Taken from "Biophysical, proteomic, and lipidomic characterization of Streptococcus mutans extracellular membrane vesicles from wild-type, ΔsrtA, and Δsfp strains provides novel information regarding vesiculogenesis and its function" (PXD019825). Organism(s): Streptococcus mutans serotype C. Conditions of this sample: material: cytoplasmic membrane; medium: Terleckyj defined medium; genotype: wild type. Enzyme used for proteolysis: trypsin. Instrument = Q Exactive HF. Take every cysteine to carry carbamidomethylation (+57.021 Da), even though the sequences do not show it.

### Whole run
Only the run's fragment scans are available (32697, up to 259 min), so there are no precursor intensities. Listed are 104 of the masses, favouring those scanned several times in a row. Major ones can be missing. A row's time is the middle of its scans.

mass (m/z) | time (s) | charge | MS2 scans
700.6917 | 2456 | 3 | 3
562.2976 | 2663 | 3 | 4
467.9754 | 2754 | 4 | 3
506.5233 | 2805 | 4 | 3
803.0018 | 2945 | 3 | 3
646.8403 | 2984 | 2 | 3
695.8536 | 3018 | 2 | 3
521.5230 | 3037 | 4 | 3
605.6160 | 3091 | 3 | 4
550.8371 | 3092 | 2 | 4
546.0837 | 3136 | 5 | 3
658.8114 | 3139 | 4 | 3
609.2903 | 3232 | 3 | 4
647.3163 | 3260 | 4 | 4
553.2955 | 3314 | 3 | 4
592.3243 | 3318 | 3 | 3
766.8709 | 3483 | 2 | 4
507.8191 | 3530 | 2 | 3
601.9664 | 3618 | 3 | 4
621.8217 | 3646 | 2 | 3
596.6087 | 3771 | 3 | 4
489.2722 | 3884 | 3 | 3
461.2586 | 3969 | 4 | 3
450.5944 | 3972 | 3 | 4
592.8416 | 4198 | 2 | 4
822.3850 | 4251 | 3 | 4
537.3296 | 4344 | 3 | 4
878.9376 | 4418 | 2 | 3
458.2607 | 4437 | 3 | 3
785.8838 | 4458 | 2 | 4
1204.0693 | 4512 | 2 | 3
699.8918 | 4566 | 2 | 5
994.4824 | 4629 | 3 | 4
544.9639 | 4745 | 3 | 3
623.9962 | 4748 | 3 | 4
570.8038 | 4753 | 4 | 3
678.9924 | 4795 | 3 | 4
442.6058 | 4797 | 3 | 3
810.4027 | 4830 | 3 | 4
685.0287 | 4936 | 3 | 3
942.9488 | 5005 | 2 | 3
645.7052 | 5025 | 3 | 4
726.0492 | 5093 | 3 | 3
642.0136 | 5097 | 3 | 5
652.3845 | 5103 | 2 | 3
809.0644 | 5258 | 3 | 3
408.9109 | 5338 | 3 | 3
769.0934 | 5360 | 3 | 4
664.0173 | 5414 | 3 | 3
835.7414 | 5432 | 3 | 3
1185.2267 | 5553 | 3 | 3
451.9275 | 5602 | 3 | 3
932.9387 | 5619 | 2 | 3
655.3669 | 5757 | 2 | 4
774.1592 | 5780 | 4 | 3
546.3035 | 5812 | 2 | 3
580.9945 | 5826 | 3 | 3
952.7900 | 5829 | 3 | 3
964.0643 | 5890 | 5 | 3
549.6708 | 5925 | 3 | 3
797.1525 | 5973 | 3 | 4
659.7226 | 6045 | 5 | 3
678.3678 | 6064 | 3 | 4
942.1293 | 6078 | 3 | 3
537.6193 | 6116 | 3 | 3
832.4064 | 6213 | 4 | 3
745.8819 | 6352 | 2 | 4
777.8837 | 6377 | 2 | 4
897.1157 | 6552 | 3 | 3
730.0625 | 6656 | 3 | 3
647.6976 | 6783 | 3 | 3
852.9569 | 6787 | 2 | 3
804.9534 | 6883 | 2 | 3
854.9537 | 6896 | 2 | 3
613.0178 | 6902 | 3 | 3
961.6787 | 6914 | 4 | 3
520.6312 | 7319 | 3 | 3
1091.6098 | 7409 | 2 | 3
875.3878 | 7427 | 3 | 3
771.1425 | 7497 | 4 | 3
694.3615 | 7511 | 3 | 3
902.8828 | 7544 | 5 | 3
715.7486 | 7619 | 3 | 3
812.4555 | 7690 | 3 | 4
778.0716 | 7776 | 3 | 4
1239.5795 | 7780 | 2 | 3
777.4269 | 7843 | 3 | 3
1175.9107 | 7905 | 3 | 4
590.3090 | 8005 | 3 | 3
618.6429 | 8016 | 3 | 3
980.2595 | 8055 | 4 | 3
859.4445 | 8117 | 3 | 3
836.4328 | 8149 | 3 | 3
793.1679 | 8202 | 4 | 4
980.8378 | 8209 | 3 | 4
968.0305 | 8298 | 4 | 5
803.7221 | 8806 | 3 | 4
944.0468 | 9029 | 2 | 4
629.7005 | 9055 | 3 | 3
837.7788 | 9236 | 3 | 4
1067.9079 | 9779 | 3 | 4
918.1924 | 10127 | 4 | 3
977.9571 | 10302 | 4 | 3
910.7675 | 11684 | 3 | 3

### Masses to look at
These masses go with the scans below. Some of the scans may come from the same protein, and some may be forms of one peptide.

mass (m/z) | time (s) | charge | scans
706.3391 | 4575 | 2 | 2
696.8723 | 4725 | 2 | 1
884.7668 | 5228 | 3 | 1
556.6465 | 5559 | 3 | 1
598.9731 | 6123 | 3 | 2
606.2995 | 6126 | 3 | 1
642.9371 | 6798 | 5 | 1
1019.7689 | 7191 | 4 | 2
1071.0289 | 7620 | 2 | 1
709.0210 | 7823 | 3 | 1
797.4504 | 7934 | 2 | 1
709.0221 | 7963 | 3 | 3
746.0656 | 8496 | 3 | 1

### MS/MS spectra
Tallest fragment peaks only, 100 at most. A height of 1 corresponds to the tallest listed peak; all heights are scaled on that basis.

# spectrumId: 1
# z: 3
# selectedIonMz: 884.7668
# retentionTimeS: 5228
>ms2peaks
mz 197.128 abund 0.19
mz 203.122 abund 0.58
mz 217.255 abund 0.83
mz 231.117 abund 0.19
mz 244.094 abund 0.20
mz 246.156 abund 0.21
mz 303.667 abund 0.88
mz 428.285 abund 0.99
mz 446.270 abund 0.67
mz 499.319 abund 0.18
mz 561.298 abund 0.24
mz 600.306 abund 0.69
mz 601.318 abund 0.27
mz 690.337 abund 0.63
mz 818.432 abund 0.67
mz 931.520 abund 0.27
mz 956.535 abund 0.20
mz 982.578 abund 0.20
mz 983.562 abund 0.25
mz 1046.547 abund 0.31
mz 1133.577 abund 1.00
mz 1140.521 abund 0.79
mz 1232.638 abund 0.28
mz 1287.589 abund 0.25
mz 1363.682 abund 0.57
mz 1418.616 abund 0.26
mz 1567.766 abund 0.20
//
Explained peaks: 203.122: a2, 231.117: b2, 446.270: y4, 561.298: y5, 690.337: y6, 818.432: y7, 931.520: y8, 1046.547: y9, 1133.577: y10, 1140.521: b11, 1232.638: y11, 1287.589: b12, 1363.682: y12, 1418.616: b13, 1567.766: y14
Peptide: VMVAAHMDEVGFMVSDIKEDGTLR with an M+2 precursor 99%

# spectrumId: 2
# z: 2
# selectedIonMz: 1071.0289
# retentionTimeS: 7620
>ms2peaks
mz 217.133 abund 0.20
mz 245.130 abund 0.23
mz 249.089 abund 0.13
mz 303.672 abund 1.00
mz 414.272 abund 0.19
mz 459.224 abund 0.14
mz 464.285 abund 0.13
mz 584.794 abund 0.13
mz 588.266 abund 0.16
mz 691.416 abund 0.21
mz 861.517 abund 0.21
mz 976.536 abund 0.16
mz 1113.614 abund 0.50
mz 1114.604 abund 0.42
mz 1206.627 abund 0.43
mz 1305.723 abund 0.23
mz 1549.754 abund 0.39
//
Explained peaks: 249.089: b2, 459.224: internal-PFVD, 464.285: y4, 588.266: internal-PFVDE, 691.416: y7, 861.517: y9, 976.536: y10, 1206.627: y12, 1305.723: y13, 1549.754: y15
Peptide: M[+15.9949]TPFVDEVETDGLGGLFGIK 90%

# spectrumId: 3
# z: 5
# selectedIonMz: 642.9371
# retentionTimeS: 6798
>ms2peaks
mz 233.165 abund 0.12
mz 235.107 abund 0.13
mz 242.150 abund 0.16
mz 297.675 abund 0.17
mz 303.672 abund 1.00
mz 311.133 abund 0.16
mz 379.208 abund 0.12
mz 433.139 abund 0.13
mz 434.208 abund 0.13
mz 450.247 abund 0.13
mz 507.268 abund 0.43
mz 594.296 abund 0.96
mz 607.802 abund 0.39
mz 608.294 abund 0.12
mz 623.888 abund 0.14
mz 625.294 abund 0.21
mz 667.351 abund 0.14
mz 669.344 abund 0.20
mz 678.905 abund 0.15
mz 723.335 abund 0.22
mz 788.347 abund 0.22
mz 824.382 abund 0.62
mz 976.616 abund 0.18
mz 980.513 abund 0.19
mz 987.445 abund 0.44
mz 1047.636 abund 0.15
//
Explained peaks: 433.139: internal-AMDD, 434.208: b7^2+, 607.802: b10^2+, 678.905: y12-H2O^2+, 788.347: b13^2+, 976.616: y8
Peptide: YIHSHQTLYAMDDFLQAQAFLQTIVKK with an M+1 precursor 90%

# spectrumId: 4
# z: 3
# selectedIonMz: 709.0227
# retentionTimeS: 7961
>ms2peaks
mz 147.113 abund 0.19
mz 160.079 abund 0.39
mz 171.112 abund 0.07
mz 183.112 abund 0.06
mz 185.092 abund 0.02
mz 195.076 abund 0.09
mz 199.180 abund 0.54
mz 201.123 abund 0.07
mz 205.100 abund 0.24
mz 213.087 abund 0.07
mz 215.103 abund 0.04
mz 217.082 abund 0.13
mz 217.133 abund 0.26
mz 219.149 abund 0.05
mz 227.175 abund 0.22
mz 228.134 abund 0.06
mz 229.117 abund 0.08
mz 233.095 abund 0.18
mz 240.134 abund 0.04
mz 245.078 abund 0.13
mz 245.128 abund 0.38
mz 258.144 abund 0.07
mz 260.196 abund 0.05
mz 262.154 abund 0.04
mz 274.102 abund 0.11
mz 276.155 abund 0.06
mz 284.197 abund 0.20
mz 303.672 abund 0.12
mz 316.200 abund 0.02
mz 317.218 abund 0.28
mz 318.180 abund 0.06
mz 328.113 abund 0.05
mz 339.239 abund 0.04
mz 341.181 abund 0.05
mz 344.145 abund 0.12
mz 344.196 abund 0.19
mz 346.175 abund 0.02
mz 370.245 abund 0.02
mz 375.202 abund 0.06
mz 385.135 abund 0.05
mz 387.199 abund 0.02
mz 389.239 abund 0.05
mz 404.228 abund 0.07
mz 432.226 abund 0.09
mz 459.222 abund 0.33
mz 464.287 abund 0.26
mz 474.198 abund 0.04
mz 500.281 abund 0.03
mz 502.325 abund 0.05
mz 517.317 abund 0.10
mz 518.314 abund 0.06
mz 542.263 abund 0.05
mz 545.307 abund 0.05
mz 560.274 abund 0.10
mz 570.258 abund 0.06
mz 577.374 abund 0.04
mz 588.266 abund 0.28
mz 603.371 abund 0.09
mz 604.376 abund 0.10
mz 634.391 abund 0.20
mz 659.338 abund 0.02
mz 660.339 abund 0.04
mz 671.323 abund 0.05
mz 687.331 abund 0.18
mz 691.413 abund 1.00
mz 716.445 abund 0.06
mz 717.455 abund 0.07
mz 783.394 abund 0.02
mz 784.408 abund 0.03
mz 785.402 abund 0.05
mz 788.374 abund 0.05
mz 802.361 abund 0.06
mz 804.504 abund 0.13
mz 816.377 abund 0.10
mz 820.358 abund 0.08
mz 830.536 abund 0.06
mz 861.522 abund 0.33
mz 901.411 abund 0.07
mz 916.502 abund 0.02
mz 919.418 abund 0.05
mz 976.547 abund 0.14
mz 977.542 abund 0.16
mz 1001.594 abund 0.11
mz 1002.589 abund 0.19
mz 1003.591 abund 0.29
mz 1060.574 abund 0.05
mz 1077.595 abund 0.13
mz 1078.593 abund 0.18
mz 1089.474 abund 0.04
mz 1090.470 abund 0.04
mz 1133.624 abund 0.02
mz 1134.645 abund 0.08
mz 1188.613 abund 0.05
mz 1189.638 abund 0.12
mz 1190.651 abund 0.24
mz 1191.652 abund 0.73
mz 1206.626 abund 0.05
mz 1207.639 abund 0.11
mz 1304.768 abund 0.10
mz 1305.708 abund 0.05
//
Against scan 2, the neutral mass is about 16.00 Da lighter. Shared peaks include that scan's y4, y7, y9, y10, y12 and y13. Moved by the same mass: that scan's b2 to 233.095.
Explained peaks: 147.113: y1, 205.100: a2, 228.134: internal-GLG, 233.095: b2, 260.196: y2, 274.102: internal-TDG, 317.218: y3, 318.180: internal-GLF, 344.145: internal-VDE, 344.196: internal-PFV, 346.175: internal-TPF, 375.202: internal-GGLF, 459.222: internal-PFVD, 464.287: y4, 577.374: y5, 588.266: internal-PFVDE, 634.391: y6, 687.331: internal-PFVDEV, 691.413: y7, 804.504: y8, 820.358: b7, 861.522: y9, 901.411: b8-H2O, 919.418: b8, 976.547: y10, 1060.574: y11-NH3, 1077.595: y11, 1188.613: y12-H2O, 1206.626: y12, 1305.708: y13
Peptide: MTPFVDEVETDGLGGLFGIK 99%
Apparently also in the isolation window: ILGMGDLLTLIEK (2+), giving 227.175: b2, 276.155: y2, 284.197: b3, 389.239: y3, 502.325: y4, 603.371: y5, 1001.594: y9

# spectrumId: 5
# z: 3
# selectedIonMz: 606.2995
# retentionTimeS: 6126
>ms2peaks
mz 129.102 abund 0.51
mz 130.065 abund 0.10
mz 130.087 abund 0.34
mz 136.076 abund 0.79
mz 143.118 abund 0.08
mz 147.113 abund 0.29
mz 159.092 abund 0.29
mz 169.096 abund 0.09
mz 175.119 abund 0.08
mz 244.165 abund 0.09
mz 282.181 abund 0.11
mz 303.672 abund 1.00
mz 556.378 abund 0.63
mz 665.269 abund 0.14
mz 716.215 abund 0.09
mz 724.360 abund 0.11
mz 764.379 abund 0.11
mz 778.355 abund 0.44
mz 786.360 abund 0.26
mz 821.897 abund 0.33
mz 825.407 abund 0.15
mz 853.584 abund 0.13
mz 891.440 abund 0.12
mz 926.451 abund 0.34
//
Explained peaks: 129.102: y1-H2O, 130.087: y1-NH3, 147.113: y1, 665.269: b5, 724.360: y7, 778.355: b6, 786.360: b14^2+, 825.407: y8, 891.440: b7, 926.451: y9
Peptide: DMRDFLLTTAQEAGVK + a sodium ion in place of a proton (+21.982 Da) (site open) 40%

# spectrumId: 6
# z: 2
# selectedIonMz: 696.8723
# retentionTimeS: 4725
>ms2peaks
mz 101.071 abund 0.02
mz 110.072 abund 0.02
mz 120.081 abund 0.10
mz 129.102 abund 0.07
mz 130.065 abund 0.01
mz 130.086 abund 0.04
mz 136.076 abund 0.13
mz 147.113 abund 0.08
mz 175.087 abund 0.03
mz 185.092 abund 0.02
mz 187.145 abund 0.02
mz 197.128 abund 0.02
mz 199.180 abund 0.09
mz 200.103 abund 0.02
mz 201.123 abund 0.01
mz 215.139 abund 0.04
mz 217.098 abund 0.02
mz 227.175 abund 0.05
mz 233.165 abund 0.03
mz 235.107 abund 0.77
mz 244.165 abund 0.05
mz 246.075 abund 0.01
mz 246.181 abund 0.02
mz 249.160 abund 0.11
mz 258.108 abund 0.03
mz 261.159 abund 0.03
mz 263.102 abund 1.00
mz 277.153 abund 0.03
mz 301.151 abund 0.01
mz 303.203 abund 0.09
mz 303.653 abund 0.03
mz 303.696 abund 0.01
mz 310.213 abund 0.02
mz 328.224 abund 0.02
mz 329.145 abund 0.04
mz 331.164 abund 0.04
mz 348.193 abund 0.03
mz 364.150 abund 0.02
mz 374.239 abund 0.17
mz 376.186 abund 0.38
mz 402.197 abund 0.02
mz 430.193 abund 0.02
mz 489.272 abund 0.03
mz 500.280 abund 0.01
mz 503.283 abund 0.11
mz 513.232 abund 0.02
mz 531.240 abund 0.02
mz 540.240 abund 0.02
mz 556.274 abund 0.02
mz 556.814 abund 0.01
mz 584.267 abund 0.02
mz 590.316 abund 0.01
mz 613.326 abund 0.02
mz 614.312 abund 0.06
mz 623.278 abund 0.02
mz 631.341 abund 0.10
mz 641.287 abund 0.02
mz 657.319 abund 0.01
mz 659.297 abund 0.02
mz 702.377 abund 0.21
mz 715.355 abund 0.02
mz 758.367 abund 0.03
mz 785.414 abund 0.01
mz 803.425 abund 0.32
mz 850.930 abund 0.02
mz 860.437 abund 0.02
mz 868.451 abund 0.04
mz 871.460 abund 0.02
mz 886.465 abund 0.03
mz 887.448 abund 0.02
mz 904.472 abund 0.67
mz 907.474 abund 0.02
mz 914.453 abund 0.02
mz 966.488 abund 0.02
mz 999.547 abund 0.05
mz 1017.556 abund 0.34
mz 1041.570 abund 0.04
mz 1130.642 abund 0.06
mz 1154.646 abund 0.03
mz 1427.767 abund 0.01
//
Explained peaks: 101.071: imm Q, 120.081: imm F, 129.102: y1-H2O, 130.086: y1-NH3, 147.113: y1, 187.145: internal-LT-CO, 197.128: internal-LT-H2O, 199.180: internal-LL-CO, 200.103: internal-AQ, 215.139: internal-LT, 227.175: internal-LL, 233.165: internal-FL-CO, 235.107: a2, 246.181: y2, 258.108: internal-QE, 261.159: internal-FL, 263.102: b2, 301.151: internal-TAQ, 303.203: y3, 310.213: internal-LLT-H2O, 328.224: internal-LLT, 329.145: internal-AQE, 348.193: a3, 374.239: y4, 376.186: b3, 402.197: internal-TTAQ, 430.193: internal-TAQE, 489.272: b4, 500.280: y10-H2O^2+, 503.283: y5, 556.814: y11-H2O^2+, 590.316: b5, 613.326: y6-H2O, 614.312: y6-NH3, 631.341: y6, 702.377: y7, 785.414: y8-H2O, 803.425: y8, 886.465: y9-H2O, 887.448: y9-NH3, 904.472: y9, 999.547: y10-H2O, 1017.556: y10, 1130.642: y11
Peptide: DFLLTTAQEAGVK 99%
Apparently also in the isolation window: YILSDASWIAVRPSGTEPK (3+), giving 244.165: y2, 277.153: b2, 871.460: y8, 1041.570: y10, 1154.646: y11, 1427.767: y13

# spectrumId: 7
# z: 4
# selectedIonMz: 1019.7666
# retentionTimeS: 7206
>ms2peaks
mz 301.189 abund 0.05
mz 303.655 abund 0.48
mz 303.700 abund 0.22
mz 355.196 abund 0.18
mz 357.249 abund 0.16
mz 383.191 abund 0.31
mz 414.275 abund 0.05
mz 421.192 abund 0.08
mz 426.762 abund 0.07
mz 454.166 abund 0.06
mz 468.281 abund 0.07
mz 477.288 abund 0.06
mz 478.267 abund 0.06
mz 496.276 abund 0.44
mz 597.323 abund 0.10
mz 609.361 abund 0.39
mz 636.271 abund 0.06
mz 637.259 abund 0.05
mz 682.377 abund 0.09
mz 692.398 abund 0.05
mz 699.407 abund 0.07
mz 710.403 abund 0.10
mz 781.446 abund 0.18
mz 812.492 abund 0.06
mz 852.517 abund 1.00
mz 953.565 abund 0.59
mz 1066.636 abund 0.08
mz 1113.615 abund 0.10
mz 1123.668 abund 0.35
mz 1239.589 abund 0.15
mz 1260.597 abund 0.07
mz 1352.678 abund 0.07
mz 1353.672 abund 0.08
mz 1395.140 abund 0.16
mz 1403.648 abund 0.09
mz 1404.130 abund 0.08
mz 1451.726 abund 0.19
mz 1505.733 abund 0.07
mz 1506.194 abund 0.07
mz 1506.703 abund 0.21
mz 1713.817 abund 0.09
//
Explained peaks: 357.249: y3, 383.191: internal-PGDI, 426.762: y8^2+, 454.166: b6-NH3, 468.281: y9-H2O^2+, 477.288: y9^2+, 496.276: internal-PGDII, 609.361: internal-PGDIII, 682.377: internal-PKVEDI, 852.517: y8, 953.565: y9, 1066.636: y10, 1123.668: y11, 1239.589: b13, 1352.678: b14, 1353.672: y26-H2O^2+, 1395.140: b28-NH3^2+, 1403.648: b28^2+, 1451.726: b15, 1505.733: b30^2+, 1713.817: b17
Peptide: GNNGGASLPKVEDIVFDGGFADKTEAESFGITPGDIIIPK 90%

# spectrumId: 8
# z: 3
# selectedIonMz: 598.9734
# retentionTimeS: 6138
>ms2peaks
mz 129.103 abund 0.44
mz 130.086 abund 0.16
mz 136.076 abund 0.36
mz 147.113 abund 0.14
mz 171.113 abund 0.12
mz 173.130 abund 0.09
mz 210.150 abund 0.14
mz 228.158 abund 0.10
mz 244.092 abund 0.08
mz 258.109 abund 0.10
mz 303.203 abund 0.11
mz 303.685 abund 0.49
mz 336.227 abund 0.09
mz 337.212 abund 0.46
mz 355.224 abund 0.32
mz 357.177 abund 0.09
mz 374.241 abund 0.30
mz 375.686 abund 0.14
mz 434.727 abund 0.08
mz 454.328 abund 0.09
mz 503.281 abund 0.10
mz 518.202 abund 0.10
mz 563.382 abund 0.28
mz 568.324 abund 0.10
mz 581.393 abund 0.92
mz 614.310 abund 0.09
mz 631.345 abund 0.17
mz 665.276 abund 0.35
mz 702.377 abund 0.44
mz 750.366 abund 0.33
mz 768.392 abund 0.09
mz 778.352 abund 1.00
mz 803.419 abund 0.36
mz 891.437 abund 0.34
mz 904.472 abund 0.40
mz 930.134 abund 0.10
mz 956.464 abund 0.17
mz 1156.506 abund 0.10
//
Relative to scan 6, this peptide measures about 402.17 Da heavier. Shared peaks include scan 6's y1, y3, y4, y5, y6, y7, y8 and y9. Shifted by that mass: scan 6's b2 to 665.276 (b5 here), b3 to 778.352 (b6 here), b4 to 891.437 (b7 here).
Explained peaks: 129.103: y1-H2O, 130.086: y1-NH3, 147.113: y1, 258.109: internal-QE, 303.203: y3, 357.177: internal-EAGV, 374.241: y4, 503.281: y5, 518.202: b4, 614.310: y6-NH3, 631.345: y6, 665.276: b5, 702.377: y7, 778.352: b6, 803.419: y8, 891.437: b7, 904.472: y9
Peptide: DMRDFLLTTAQEAGVK 99%

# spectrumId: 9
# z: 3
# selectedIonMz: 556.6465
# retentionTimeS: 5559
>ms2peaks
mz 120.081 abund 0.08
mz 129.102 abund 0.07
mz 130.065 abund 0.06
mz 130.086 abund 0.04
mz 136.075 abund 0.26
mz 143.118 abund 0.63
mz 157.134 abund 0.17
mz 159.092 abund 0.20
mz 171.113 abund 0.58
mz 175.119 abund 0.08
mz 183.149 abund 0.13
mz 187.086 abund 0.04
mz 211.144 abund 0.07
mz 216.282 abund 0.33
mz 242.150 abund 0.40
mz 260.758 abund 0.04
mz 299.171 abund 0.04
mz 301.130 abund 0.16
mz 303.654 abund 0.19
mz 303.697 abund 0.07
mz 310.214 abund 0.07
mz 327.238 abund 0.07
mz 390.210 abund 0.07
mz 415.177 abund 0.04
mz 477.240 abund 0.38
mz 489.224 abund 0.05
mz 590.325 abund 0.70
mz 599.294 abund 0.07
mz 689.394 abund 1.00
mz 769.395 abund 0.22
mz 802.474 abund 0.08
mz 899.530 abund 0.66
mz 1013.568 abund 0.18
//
Explained peaks: 143.118: a2, 159.092: imm W, 171.113: b2, 175.119: y1, 183.149: internal-PL-CO, 211.144: internal-PL, 242.150: b3, 299.171: internal-AIGG, 301.130: internal-WN, 310.214: internal-PLV, 390.210: y3, 477.240: y4, 590.325: y5, 689.394: y6, 769.395: b8, 802.474: y7, 899.530: y8, 1013.568: y9
Peptide: AVAIGGWNPLVISSQR 99%

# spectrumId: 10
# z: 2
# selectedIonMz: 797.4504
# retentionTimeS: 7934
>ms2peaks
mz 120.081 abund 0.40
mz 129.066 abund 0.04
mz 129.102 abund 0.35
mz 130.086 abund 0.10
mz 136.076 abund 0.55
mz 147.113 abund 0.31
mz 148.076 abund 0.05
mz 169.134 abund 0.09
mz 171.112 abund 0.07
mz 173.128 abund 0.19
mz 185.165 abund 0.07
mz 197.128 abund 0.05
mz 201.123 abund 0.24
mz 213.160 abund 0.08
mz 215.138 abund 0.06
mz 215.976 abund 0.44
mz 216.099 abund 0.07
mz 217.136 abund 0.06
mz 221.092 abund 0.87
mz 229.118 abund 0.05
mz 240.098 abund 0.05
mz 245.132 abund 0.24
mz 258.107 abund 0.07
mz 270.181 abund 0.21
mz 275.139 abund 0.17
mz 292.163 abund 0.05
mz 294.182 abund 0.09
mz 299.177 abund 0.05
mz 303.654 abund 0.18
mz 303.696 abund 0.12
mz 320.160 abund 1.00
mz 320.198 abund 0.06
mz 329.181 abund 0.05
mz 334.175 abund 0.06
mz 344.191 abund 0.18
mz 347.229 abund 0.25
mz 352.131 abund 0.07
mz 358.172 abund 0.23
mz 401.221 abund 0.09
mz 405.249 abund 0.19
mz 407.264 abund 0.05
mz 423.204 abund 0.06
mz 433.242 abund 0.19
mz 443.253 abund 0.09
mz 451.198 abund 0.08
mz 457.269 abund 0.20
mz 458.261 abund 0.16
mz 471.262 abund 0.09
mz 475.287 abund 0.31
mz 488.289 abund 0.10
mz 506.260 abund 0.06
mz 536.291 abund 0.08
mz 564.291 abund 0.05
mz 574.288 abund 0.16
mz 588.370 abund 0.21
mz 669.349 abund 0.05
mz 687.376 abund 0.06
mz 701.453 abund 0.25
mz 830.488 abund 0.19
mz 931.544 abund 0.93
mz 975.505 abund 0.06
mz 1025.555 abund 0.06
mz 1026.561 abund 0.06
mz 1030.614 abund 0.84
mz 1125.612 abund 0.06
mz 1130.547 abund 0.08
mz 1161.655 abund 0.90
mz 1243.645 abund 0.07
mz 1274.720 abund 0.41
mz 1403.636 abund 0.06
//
Explained peaks: 129.102: y1-H2O, 130.086: y1-NH3, 136.076: imm Y, 147.113: y1, 173.128: internal-VT-CO, 185.165: internal-VL-CO, 201.123: internal-VT, 213.160: internal-VL, 216.099: internal-QS, 217.136: internal-LM-CO, 221.092: b2, 245.132: internal-LM, 270.181: internal-GVL, 292.163: a3, 320.160: b3, 329.181: internal-LQS, 347.229: y3, 401.221: internal-GVLM, 405.249: a4, 433.242: b4, 443.253: internal-VTEL, 457.269: y4-H2O, 458.261: y4-NH3, 475.287: y4, 536.291: a5, 564.291: b5, 588.370: y5, 701.453: y6, 830.488: y7, 931.544: y8, 1030.614: y9, 1161.655: y10, 1274.720: y11
Peptide: YGVLMVTELLQSLK 99%

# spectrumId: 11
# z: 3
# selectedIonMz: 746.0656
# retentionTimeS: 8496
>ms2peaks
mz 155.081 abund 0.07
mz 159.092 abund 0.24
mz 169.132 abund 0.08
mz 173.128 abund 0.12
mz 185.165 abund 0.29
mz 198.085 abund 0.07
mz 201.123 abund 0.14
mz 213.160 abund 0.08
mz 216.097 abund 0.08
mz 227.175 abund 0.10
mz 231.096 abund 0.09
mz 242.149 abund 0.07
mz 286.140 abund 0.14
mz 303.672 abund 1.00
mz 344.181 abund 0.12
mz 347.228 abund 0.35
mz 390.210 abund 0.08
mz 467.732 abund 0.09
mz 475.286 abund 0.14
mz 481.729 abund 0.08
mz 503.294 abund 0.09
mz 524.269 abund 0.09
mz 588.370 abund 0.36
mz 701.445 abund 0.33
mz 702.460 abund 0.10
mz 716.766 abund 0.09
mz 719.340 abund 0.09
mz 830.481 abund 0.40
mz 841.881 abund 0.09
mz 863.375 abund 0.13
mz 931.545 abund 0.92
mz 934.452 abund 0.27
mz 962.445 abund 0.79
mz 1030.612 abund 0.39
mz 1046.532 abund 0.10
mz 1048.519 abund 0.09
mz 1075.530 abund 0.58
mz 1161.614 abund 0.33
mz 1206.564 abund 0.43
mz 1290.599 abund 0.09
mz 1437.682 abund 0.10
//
Relative to scan 10, this peptide measures about 642.29 Da heavier. The peaks in common include scan 10's y3, y4, y5, y8 and y9. Shifted by that mass: scan 10's b2 to 863.375 (b7 here), b3 to 962.445 (b8 here), b4 to 1075.530 (b9 here), b5 to 1206.564 (b10 here).
Explained peaks: 159.092: imm W, 173.128: internal-VT-CO, 185.165: internal-VL-CO, 198.085: internal-QS-H2O, 201.123: internal-VT, 213.160: internal-VL, 216.097: internal-QS, 227.175: internal-LL, 231.096: internal-TE, 242.149: internal-LQ, 344.181: internal-TEL, 347.228: y3, 475.286: y4, 481.729: b8^2+, 588.370: y5, 863.375: b7, 931.545: y8, 934.452: a8, 962.445: b8, 1030.612: y9, 1075.530: b9, 1206.564: b10
Peptide: AWDNRYGVLMVTELLQSLK 99%

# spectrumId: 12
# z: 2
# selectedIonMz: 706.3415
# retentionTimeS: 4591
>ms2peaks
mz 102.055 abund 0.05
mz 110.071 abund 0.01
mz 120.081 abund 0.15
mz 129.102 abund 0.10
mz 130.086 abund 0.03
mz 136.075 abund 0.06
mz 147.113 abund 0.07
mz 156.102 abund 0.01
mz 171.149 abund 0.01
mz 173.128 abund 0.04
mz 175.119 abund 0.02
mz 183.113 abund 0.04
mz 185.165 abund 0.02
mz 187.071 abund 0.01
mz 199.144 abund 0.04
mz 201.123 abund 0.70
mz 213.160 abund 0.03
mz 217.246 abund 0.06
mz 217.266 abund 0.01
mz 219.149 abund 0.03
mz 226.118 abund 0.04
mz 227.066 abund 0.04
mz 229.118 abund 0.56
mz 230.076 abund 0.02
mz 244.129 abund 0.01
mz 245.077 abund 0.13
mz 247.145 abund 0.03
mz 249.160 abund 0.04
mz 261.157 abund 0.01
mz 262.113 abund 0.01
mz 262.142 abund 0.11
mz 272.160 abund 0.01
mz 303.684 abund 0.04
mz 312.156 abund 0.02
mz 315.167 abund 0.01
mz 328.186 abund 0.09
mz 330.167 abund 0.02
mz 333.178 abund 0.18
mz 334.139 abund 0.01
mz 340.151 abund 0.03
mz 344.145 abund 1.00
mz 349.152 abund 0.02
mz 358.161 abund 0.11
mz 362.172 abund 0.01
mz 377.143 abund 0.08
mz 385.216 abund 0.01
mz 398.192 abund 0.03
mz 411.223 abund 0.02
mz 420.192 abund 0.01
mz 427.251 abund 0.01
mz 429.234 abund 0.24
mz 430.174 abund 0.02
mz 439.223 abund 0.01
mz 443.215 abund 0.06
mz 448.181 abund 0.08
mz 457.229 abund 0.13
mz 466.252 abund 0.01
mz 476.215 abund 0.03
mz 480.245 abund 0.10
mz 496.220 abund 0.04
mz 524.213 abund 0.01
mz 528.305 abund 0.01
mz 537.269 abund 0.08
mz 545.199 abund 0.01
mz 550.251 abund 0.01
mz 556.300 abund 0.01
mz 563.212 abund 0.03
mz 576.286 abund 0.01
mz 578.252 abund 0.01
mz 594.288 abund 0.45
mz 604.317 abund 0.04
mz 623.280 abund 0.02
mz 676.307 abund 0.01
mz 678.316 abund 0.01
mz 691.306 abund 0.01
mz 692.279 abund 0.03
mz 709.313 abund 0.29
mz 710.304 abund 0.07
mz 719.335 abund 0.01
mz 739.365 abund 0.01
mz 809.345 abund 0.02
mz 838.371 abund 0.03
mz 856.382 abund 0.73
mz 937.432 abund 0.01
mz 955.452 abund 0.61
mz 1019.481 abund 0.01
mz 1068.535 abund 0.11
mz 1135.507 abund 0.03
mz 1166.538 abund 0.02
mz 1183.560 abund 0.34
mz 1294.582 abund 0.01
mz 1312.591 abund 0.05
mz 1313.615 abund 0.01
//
Explained peaks: 102.055: imm E, 120.081: imm F, 129.102: y1-H2O, 130.086: y1-NH3, 147.113: y1, 185.165: internal-IV-CO, 187.071: internal-AD, 201.123: a2, 213.160: internal-IV, 219.149: internal-VF-CO, 227.066: internal-ED-H2O, 229.118: b2, 230.076: internal-DGG, 244.129: y2-H2O, 245.077: internal-ED, 247.145: internal-VF, 262.142: y2, 315.167: y3-H2O, 328.186: internal-DIV, 333.178: y3, 334.139: internal-FAD, 340.151: internal-EDI-H2O, 344.145: b3, 358.161: internal-EDI, 362.172: internal-VFD, 377.143: internal-FDGG, 429.234: a4, 439.223: b4-H2O, 457.229: b4, 480.245: y4, 528.305: a5, 537.269: y5, 556.300: b5, 594.288: y6, 691.306: y7-H2O, 709.313: y7, 838.371: y8-H2O, 856.382: y8, 937.432: y9-H2O, 955.452: y9, 1068.535: y10, 1166.538: y11-NH3, 1183.560: y11, 1294.582: y12-H2O
Peptide: VEDIVFDGGFADK 99%

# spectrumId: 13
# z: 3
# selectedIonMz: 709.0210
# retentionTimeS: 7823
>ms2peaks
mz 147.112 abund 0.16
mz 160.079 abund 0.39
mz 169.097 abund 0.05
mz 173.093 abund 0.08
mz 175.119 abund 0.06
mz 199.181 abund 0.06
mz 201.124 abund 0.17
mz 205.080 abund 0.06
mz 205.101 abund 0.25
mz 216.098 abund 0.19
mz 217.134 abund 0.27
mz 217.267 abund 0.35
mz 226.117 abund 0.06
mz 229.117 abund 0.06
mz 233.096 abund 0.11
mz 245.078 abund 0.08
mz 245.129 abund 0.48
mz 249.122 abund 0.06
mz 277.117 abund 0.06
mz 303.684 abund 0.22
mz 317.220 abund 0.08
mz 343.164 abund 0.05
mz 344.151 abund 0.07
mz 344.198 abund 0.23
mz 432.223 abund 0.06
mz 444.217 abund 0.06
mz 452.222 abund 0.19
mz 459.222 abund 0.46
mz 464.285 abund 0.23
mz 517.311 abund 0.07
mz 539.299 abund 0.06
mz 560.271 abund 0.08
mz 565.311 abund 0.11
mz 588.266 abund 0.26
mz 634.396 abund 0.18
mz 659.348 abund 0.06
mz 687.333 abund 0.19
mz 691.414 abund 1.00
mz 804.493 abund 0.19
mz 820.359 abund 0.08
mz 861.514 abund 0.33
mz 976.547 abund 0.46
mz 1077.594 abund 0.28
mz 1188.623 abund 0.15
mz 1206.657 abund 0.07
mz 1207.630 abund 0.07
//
Same precursor as scan 4, but 2 min earlier. Recurring here: scan 4's y3, y4, y6, y7, y8, y9, y10 and y11.
Explained peaks: 147.112: y1, 201.124: internal-EV-CO, 205.101: a2, 217.134: internal-PF-CO, 229.117: internal-EV, 233.096: b2, 245.078: internal-DE, 245.129: internal-PF, 317.220: y3, 343.164: internal-DGLG, 344.198: internal-PFV, 459.222: internal-PFVD, 464.285: y4, 539.299: y11^2+, 588.266: internal-PFVDE, 634.396: y6, 687.333: internal-PFVDEV, 691.414: y7, 804.493: y8, 820.359: b7, 861.514: y9, 976.547: y10, 1077.594: y11, 1188.623: y12-H2O, 1206.657: y12
Peptide: MTPFVDEVETDGLGGLFGIK 99%

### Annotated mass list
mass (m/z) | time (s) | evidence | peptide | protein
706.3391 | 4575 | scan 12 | VEDIVFDGGFADK | pepA
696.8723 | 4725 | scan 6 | DFLLTTAQEAGVK | pepA
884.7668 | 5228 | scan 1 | VMVAAHMDEVGFMVSDIKEDGTLR with an M+2 precursor | pepA
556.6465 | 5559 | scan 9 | AVAIGGWNPLVISSQR | pepA
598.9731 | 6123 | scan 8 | DMRDFLLTTAQEAGVK | pepA
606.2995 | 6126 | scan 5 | DMRDFLLTTAQEAGVK, carrying a sodium ion in place of a proton (+21.982 Da) at an undetermined site (only a guess) | pepA, if the peptide is right
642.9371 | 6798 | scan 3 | YIHSHQTLYAMDDFLQAQAFLQTIVKK with an M+1 precursor | pepA
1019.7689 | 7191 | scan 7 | GNNGGASLPKVEDIVFDGGFADKTEAESFGITPGDIIIPK | pepA
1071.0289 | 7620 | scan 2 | M[+15.9949]TPFVDEVETDGLGGLFGIK | pepA
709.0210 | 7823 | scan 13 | MTPFVDEVETDGLGGLFGIK | pepA
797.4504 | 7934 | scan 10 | YGVLMVTELLQSLK | pepA
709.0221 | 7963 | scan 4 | MTPFVDEVETDGLGGLFGIK | pepA
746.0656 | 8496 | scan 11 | AWDNRYGVLMVTELLQSLK | pepA

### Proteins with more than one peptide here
- Scans 1, 2, 3, 4, 6, 7, 8, 9, 10, 11, 12 and 13: 10 peptides of Glutamyl aminopeptidase (pepA, A0AAX1K2Q9). These scans cover residues 32-51, 61-100, 125-164, 180-198, 269-284 and 317-343 of its 355 residues. Scan 5 may belong here too.